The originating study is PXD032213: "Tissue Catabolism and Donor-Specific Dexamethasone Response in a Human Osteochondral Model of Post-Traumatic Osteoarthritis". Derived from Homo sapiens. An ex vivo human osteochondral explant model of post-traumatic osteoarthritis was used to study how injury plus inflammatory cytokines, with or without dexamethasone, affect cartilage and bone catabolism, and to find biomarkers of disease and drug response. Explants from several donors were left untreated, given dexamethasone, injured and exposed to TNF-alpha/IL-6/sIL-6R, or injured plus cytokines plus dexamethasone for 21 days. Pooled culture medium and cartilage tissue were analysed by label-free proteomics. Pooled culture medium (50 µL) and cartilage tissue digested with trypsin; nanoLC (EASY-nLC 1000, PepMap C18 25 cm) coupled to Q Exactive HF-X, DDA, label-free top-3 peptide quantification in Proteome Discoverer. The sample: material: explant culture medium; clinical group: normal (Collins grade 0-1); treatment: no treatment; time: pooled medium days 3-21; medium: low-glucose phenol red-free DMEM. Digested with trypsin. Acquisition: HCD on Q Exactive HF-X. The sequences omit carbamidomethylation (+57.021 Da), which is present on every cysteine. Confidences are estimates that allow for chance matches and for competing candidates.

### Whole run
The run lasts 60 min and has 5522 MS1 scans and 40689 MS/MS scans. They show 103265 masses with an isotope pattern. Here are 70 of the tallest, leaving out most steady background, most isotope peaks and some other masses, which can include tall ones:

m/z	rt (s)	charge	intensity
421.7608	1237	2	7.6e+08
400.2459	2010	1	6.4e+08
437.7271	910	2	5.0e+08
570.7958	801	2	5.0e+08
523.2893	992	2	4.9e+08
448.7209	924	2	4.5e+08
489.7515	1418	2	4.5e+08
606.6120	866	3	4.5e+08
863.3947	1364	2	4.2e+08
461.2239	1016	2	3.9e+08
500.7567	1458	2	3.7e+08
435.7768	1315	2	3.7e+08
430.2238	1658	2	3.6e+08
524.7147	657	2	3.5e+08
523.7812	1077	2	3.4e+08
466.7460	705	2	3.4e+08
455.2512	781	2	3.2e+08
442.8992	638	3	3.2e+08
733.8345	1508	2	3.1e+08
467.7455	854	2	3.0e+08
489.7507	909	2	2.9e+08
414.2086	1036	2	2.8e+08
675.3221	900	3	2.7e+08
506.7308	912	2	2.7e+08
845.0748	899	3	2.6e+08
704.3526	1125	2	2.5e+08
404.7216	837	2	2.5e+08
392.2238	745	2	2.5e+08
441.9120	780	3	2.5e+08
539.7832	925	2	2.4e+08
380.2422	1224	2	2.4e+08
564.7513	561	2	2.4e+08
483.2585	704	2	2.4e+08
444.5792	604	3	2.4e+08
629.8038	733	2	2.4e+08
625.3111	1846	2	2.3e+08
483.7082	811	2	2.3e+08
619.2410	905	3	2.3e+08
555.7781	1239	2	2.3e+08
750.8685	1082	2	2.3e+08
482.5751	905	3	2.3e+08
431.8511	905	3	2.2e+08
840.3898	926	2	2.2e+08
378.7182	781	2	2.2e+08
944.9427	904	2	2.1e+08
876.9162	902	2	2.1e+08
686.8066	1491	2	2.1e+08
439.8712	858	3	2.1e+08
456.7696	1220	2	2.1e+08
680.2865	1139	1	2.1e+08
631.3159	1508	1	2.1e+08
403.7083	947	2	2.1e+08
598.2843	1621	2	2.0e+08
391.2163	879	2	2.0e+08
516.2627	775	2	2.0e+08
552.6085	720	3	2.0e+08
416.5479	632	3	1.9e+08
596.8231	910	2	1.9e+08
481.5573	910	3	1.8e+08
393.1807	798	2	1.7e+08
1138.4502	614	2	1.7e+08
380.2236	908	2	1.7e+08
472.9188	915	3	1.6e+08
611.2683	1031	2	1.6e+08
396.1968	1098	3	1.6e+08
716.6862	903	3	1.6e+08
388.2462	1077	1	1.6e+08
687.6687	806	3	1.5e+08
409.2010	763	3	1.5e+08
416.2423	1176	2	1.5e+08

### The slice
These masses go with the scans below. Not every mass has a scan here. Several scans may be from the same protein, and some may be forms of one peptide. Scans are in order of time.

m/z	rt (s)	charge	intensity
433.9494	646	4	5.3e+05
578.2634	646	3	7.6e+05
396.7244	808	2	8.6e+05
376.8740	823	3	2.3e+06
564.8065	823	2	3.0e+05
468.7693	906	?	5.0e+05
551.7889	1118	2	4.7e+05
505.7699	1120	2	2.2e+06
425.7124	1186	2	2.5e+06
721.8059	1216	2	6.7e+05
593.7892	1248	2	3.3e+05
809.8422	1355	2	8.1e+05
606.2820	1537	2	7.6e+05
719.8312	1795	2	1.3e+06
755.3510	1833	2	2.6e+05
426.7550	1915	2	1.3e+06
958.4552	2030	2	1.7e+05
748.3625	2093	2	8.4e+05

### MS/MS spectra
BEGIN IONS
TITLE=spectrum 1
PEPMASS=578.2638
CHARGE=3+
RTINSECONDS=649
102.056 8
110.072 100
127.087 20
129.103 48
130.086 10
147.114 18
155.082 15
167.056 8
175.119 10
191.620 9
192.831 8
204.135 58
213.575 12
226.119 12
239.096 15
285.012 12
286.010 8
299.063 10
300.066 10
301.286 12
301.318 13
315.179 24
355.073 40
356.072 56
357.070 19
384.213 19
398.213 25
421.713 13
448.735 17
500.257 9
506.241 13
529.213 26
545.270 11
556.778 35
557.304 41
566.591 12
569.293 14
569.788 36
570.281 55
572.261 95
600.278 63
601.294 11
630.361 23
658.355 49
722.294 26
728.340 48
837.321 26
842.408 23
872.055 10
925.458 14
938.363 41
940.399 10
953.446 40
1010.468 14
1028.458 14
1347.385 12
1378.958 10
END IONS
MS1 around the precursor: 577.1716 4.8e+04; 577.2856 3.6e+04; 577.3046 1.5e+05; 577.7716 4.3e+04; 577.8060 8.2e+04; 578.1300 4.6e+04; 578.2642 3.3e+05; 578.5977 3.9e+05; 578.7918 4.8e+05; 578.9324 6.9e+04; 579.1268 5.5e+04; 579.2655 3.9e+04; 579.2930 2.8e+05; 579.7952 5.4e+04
Marked peaks: 175.12 = y1 +R; 722.29 = y6; 837.32 = y7 +D; 938.36 = y8 +T; 545.27 = b5; 658.36 = b6 +L; 398.21 = b7^2 +H; 448.74 = b8^2 +T; 529.21 = y9-H2O^2; 630.36 = a6; 572.26 = prec-H2O^3; 102.06 = immonium E; 110.07 = immonium H
Proposed sequence: RAETSLHTDGENSCR
ID confidence: 90%

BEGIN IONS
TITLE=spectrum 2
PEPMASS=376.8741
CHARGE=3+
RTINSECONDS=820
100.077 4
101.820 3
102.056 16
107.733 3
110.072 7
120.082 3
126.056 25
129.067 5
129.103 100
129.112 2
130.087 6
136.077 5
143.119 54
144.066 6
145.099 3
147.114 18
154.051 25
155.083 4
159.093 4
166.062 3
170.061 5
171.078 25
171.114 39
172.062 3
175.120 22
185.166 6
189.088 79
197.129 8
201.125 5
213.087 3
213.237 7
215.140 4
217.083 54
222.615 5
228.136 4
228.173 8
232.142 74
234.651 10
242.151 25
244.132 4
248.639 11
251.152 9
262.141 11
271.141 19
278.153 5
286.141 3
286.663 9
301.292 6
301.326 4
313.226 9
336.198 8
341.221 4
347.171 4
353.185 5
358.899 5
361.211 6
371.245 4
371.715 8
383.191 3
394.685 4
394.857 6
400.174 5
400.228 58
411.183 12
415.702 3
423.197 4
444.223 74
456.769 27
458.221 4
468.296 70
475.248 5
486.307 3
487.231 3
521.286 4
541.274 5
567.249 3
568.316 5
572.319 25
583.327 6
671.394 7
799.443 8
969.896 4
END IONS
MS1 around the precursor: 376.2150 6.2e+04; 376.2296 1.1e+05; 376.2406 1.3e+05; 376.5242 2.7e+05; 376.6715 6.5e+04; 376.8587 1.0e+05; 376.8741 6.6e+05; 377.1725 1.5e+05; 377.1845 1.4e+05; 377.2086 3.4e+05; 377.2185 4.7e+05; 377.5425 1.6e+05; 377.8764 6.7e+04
Marked peaks: 175.12 = y1 +R; 232.14 = y2 +G; 347.17 = y3 +D; 444.22 = y4 +P; 222.62 = y4^2; 572.32 = y5 +K; 286.66 = y5^2; 671.39 = y6 +V; 336.20 = y6^2; 371.72 = y7^2 +A; 799.44 = y8 +G; 400.23 = y8^2; 456.77 = y9^2 +L; 521.29 = y10^2 +E; 217.08 = b2 +SE; 189.09 = a2; 129.07 = internal GA; 143.12 = internal LG-CO; 171.11 = internal LG; 213.09 = internal PD; 228.14 = internal GAV; 228.17 = internal VK; 242.15 = internal LGA; 341.22 = internal LGAV; 102.06 = immonium E
Proposed sequence: SELGAVKPDGR
ID confidence: 99%

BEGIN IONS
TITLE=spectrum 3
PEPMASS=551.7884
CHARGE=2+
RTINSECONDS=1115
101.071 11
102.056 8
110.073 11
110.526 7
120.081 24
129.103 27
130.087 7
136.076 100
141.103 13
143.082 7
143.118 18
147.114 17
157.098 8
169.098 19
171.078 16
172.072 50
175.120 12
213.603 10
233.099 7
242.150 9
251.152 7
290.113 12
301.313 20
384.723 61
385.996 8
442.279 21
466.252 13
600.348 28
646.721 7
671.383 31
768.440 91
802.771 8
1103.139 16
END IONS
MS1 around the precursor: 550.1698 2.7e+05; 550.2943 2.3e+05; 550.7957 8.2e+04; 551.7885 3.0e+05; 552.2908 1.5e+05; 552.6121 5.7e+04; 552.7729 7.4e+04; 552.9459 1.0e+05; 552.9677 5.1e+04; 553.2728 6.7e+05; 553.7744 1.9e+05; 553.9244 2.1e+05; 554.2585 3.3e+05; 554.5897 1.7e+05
Marked peaks: 175.12 = y1 +R; 442.28 = y4 +PGL; 600.35 = y6 +GT; 671.38 = y7 +A; 768.44 = y8 +P; 384.72 = y8^2; 466.25 = y9^2 +Y; 172.07 = b2 +GN; 141.10 = internal PA-CO; 169.10 = internal PA; 136.08 = immonium Y
Proposed sequence: GNYPAGTPGLR
ID confidence: 99%

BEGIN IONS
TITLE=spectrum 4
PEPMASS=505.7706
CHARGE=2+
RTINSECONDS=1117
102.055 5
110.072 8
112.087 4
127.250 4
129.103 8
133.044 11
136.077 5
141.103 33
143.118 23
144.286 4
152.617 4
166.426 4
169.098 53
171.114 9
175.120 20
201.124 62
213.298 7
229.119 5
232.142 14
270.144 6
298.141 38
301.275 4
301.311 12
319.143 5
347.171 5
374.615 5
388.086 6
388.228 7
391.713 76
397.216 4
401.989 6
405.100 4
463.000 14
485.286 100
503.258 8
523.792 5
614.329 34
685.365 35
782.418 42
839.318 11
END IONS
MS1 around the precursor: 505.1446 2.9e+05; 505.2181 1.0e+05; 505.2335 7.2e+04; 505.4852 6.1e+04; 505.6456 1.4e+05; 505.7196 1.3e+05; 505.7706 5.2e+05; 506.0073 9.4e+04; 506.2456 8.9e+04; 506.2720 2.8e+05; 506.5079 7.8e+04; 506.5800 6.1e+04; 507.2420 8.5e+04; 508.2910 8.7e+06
Marked peaks: 175.12 = y1 +R; 388.23 = y4 +AAA; 485.29 = y5 +P; 614.33 = y6 +E; 685.37 = y7 +A; 782.42 = y8 +P; 391.71 = y8^2; 229.12 = b2 +DL; 201.12 = a2; 141.10 = internal PA-CO; 169.10 = internal PA; 298.14 = internal PAE; 102.06 = immonium E; 112.09 = immonium R-NH3
Proposed sequence: DLPAEPAAAR
ID confidence: 99%

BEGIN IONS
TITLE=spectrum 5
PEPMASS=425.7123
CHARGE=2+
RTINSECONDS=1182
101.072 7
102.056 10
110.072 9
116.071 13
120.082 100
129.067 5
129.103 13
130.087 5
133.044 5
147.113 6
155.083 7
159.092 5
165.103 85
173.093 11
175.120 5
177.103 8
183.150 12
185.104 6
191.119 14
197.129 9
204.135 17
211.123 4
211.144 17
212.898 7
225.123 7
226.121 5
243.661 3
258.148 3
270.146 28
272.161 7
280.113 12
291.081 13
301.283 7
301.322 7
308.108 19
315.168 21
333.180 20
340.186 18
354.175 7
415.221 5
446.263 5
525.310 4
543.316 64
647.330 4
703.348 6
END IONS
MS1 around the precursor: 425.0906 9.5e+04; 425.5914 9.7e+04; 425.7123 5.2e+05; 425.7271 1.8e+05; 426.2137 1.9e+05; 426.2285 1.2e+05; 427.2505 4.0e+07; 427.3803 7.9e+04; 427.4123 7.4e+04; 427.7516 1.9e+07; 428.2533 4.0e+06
Marked peaks: 147.11 = y1 +K; 204.14 = y2 +G; 333.18 = y3 +E; 446.26 = y4 +L; 543.32 = y5 +P; 272.16 = y5^2; 703.35 = y6 +C; 308.11 = b2 +FC; 129.10 = y1-H2O; 130.09 = y1-NH3; 315.17 = y3-H2O; 525.31 = y5-H2O; 280.11 = a2; 183.15 = internal PL-CO; 211.14 = internal PL; 340.19 = internal PLE; 102.06 = immonium E; 120.08 = immonium F; 133.04 = immonium C(cam)
Proposed sequence: FCPLEGK
ID confidence: 99%

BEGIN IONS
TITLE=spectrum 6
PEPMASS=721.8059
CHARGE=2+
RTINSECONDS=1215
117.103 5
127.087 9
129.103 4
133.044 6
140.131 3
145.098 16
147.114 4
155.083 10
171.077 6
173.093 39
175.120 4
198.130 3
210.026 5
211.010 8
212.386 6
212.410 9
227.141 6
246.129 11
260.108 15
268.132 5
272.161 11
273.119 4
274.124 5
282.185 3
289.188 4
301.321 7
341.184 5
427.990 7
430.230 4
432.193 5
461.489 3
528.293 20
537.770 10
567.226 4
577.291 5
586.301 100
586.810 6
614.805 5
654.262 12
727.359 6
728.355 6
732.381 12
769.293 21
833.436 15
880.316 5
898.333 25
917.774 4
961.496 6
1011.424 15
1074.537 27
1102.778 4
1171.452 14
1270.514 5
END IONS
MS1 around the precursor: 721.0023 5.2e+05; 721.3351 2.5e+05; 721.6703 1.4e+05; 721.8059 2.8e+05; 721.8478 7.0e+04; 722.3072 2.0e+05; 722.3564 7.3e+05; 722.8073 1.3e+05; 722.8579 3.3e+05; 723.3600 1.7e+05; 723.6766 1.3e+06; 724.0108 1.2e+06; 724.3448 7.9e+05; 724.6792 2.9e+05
Marked peaks: 147.11 = y1 +K; 567.23 = y4 +CME; 654.26 = y5 +S; 769.29 = y6 +N[+0.9840]; 898.33 = y7 +E; 1011.42 = y8 +I; 1171.45 = y9 +C; 1270.51 = y10 +V; 173.09 = b2 +TA; 272.16 = b3 +V; 432.19 = b4 +C; 129.10 = y1-H2O; 880.32 = y7-H2O; 155.08 = b2-H2O; 145.10 = a2; 133.04 = immonium C(cam)
Proposed sequence: TAVCIEN[+0.9840]SCMEK
ID confidence: 99%

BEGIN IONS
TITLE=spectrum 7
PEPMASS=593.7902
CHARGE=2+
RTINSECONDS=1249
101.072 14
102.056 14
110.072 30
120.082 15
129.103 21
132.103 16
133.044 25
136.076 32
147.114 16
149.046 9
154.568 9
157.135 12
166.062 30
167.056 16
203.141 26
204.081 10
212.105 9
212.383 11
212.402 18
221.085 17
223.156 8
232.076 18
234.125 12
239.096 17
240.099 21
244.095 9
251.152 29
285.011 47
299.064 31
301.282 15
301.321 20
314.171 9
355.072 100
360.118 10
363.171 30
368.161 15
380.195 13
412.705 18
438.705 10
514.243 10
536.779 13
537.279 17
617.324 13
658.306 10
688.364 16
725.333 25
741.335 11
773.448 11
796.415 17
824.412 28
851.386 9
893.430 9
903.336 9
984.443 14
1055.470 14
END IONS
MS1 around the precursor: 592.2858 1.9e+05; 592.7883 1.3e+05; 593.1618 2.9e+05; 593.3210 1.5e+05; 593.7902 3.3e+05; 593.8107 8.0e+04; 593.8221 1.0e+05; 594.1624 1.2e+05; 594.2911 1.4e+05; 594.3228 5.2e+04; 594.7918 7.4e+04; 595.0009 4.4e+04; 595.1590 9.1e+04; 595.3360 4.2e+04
Marked peaks: 132.10 = y1 +L; 203.14 = y2 +A; 363.17 = y3 +C; 514.24 = b5; 725.33 = b7 +PN; 824.41 = b8 +V; 412.71 = b8^2; 984.44 = b9 +C; 1055.47 = b10 +A; 796.42 = a8; 101.07 = immonium Q; 133.04 = immonium C(cam)
Proposed sequence: GRDQGPNVCAL
ID confidence: 99%

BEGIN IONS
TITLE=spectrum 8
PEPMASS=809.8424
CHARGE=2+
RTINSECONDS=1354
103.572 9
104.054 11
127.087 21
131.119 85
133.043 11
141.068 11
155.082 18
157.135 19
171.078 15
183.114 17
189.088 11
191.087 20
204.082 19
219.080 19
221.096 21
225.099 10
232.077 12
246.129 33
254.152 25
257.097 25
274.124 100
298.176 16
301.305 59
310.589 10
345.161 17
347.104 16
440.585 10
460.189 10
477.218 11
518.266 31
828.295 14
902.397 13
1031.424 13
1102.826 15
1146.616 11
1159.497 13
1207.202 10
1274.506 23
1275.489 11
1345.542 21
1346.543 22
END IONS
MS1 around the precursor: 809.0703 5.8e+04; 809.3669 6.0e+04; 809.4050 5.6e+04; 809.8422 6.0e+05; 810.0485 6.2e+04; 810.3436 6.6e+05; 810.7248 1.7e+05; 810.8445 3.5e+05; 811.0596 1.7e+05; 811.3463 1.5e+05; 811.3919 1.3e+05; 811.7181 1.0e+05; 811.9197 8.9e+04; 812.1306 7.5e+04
Marked peaks: 221.10 = y2 +MA; 518.27 = y5 +PIS; 902.40 = y8 +CSH; 1031.42 = y9 +E; 1159.50 = y10 +Q; 1274.51 = y11 +D; 1345.54 = y12 +A; 274.12 = b2 +LC; 345.16 = b3 +A; 460.19 = b4 +D; 246.13 = a2; 298.18 = internal PIS; 347.10 = internal CAD; 104.05 = immonium M; 133.04 = immonium C(cam); 1346.54 = y12 isotope
Proposed sequence: LCADQECSHPISMA
ID confidence: 99%

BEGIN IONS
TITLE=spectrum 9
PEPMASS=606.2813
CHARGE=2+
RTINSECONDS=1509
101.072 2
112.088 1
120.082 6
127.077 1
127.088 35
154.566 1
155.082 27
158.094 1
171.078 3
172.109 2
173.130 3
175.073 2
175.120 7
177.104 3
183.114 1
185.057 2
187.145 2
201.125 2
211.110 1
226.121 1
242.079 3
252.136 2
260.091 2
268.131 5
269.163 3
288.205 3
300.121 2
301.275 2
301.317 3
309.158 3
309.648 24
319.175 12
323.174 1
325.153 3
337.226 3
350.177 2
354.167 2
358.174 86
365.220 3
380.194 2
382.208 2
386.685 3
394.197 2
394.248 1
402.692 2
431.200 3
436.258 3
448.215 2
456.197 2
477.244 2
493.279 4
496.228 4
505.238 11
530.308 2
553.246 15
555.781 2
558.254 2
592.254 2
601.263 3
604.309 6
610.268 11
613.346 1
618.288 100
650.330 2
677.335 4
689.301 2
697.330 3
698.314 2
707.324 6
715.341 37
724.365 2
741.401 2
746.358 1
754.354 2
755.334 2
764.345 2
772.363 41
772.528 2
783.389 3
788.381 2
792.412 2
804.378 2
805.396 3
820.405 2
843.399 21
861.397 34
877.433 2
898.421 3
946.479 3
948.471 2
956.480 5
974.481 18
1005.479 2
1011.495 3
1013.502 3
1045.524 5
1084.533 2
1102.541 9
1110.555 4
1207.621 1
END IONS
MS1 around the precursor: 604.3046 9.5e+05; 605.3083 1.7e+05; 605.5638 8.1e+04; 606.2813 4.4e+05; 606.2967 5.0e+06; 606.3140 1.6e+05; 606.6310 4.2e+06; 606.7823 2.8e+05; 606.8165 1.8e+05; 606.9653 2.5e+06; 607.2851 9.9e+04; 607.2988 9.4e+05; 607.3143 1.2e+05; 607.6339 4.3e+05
Marked peaks: 175.12 = y1 +R; 288.21 = y2 +L; 530.31 = y4 +NQ; 677.34 = y5 +M[+15.9949]; 805.40 = y6 +Q; 505.24 = y8^2 +GF; 260.09 = b3 +DSG; 158.09 = y1-NH3; 613.35 = y5-CH4SO; 741.40 = y6-CH4SO; 788.38 = y6-NH3; 185.06 = b2-H2O; 242.08 = b3-H2O; 175.07 = a2; 101.07 = immonium Q; 112.09 = immonium R-NH3; 120.08 = immonium F
Proposed sequence: DSGFQM[+15.9949]NQLR
ID confidence: 80%

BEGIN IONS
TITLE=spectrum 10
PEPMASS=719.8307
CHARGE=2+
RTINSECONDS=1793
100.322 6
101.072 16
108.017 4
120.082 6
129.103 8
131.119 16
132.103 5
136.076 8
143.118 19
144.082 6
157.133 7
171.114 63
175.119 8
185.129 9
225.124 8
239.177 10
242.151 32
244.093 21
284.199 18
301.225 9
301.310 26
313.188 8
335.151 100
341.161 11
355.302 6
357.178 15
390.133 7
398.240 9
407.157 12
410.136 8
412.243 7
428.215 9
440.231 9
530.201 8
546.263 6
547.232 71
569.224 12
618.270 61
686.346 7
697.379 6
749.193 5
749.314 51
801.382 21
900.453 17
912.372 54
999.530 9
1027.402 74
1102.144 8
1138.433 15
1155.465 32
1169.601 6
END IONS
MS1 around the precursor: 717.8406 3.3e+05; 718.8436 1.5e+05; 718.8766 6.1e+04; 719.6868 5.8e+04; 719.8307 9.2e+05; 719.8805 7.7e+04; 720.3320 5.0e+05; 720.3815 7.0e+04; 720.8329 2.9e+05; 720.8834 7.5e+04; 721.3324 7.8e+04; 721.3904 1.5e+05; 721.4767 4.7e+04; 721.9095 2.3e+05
Marked peaks: 175.12 = y1 +R; 335.15 = y2 +C; 547.23 = y4 +PD; 618.27 = y5 +A; 749.31 = y6 +M; 912.37 = y7 +Y; 1027.40 = y8 +D; 1155.47 = y9 +Q; 171.11 = b2 +VA; 284.20 = b3 +L; 530.20 = y4-NH3; 1138.43 = y9-NH3; 569.22 = y9-H2O^2; 143.12 = a2; 157.13 = internal AL-CO; 185.13 = internal AL; 242.15 = internal LQ; 244.09 = internal QD; 313.19 = internal ALQ; 357.18 = internal LQD; 407.16 = internal QDY; 428.22 = internal ALQD; 101.07 = immonium Q; 136.08 = immonium Y
Proposed sequence: VALQDYMAPDCR
ID confidence: 99%

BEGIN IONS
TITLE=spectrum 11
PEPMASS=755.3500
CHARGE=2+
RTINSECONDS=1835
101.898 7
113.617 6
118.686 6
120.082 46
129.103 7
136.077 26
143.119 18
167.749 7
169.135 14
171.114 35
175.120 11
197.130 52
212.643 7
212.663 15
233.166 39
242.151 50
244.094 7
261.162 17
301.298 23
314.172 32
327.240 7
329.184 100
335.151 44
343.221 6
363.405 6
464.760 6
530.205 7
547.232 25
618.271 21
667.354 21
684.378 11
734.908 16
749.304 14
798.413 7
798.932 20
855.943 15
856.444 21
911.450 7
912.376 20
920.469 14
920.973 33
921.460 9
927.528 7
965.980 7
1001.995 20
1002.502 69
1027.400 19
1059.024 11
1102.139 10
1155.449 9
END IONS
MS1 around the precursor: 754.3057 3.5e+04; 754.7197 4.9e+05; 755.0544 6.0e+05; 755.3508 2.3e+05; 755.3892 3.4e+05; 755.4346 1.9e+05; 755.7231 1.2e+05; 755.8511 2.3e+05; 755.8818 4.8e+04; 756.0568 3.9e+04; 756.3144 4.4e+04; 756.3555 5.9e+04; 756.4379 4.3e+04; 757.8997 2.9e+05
Relative to scan 10, this peptide measures about 71.04 Da heavier. Recurring here: that scan's y1, y2, y4, y5, y6, y7 and y8. Shifted by that mass: scan 10's b2 to 242.15 (b3 here).
Marked peaks: 175.12 = y1 +R; 335.15 = y2 +C; 547.23 = y4 +PD; 618.27 = y5 +A; 749.30 = y6 +M; 912.38 = y7 +Y; 1027.40 = y8 +D; 171.11 = b2 +AV; 242.15 = b3 +A; 530.21 = y4-NH3; 143.12 = a2; 136.08 = immonium Y
Proposed sequence: AVALQDYMAPDCR
ID confidence: 99%

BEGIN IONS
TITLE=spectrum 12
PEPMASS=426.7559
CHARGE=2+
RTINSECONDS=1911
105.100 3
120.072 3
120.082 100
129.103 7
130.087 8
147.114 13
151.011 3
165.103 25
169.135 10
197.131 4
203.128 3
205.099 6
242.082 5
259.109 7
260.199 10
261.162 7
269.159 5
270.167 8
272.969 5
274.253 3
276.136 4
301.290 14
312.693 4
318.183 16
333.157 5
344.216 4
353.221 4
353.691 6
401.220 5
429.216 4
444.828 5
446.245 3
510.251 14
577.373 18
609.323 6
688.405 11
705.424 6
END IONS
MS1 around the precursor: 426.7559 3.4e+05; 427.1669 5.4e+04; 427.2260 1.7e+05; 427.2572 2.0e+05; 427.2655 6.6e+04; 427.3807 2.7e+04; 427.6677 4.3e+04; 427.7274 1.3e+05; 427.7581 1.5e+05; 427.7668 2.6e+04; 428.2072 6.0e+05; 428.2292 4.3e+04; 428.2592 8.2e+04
Marked peaks: 147.11 = y1 +K; 260.20 = y2 +I; 577.37 = y5 +GFL; 353.22 = y6^2 +Q; 276.14 = b2 +FQ; 333.16 = b3 +G; 129.10 = y1-H2O; 130.09 = y1-NH3; 688.41 = y6-NH3; 259.11 = b2-NH3; 205.10 = internal GF; 261.16 = internal FL; 318.18 = internal GFL; 446.25 = internal QGFL; 120.08 = immonium F
Proposed sequence: FQGFLIK
ID confidence: 99%

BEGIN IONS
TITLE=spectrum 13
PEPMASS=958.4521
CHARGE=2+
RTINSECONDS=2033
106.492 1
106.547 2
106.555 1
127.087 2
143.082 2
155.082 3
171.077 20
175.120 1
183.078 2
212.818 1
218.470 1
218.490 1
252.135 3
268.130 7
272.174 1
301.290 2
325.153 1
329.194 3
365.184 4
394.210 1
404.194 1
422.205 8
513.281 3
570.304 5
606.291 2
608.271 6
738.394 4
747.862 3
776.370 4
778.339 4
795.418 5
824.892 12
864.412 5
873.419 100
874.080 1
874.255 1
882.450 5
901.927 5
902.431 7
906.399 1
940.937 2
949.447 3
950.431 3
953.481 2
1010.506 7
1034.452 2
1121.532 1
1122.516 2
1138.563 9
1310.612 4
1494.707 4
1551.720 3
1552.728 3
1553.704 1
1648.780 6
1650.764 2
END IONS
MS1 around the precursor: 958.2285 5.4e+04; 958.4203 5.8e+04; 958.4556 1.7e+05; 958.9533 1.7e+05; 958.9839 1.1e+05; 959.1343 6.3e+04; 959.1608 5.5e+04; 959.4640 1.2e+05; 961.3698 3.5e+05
Marked peaks: 175.12 = y1 +R; 1494.71 = y14; 747.86 = y14^2; 1648.78 = y16 +GP; 824.89 = y16^2; 873.42 = y17^2 +P; 171.08 = b2 +GP[+15.9949]; 268.13 = b3 +P; 325.15 = b4 +G; 422.21 = b5 +P; 864.41 = y17-H2O^2; 404.19 = b5-H2O; 143.08 = a2; 394.21 = a5; 949.45 = prec-H2O^2; 127.09 = internal PG-CO; 155.08 = internal PG; 252.14 = internal PGP; 365.18 = internal P[+15.9949]PGP
Proposed sequence: GP[+15.9949]PGPALPATM[+15.9949]NNSSSETR
ID confidence: 30%

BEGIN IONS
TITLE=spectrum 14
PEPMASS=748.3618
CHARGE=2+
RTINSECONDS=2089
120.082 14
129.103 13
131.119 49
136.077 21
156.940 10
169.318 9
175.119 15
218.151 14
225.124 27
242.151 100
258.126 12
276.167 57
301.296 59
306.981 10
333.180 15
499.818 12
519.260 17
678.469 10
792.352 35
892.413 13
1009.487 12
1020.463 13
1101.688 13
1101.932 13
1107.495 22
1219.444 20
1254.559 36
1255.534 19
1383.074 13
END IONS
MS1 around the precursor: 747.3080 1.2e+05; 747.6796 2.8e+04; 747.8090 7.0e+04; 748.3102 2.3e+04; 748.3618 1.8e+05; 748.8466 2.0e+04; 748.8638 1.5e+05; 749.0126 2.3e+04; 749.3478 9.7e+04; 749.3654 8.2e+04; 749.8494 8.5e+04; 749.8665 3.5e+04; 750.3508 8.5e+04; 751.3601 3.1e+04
Marked peaks: 218.15 = y2 +AK; 333.18 = y3 +D; 519.26 = y4 +W; 792.35 = y7 +GTD; 1020.46 = y9 +EV; 1107.50 = y10 +S; 1254.56 = y11 +F; 242.15 = b2 +LQ; 129.10 = y1-H2O; 225.12 = b2-NH3; 120.08 = immonium F
Proposed sequence: LQFSEVGTDWDAK
ID confidence: 99%

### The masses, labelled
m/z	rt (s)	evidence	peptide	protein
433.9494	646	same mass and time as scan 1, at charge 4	RAETSLHTDGENSCR	XYLT1
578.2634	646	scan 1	RAETSLHTDGENSCR	XYLT1
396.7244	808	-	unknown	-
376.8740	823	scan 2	SELGAVKPDGR	XYLT1
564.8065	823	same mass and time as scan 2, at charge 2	SELGAVKPDGR	XYLT1
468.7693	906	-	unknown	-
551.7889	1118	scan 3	GNYPAGTPGLR	XYLT1
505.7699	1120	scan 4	DLPAEPAAAR	XYLT1
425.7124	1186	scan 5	FCPLEGK	XYLT1
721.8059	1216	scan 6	TAVCIEN[+0.9840]SCMEK	POSTN
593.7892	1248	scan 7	GRDQGPNVCAL	POSTN
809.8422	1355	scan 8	LCADQECSHPISMA	MIA
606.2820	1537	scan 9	DSGFQM[+15.9949]NQLR (uncertain)	TF, if the peptide is right
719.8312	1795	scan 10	VALQDYMAPDCR	MIA
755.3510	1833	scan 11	AVALQDYMAPDCR	MIA
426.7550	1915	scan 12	FQGFLIK	XYLT1
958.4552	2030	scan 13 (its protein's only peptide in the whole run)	GP[+15.9949]PGPALPATM[+15.9949]NNSSSETR (only a guess)	NCAPH, if the peptide is right (rests on one peptide)
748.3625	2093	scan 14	LQFSEVGTDWDAK	XYLT1

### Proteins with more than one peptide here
- Scans 1, 2, 3, 4, 5, 12 and 14: 7 peptides of Xylosyltransferase 1 (XYLT1, Q86Y38). These scans cover residues 69-78, 300-306, 618-628, 662-676, 695-701, 737-749 and 947-957 of its 959 residues.
- Scans 6 and 7: 2 peptides of Periostin (POSTN, Q15063). These scans cover residues 36-46 and 464-475 of its 836 residues.
- Scans 8, 10 and 11: 3 peptides of Melanoma-derived growth regulatory protein (MIA, Q16674). These scans cover residues 35-60 of its 131 residues.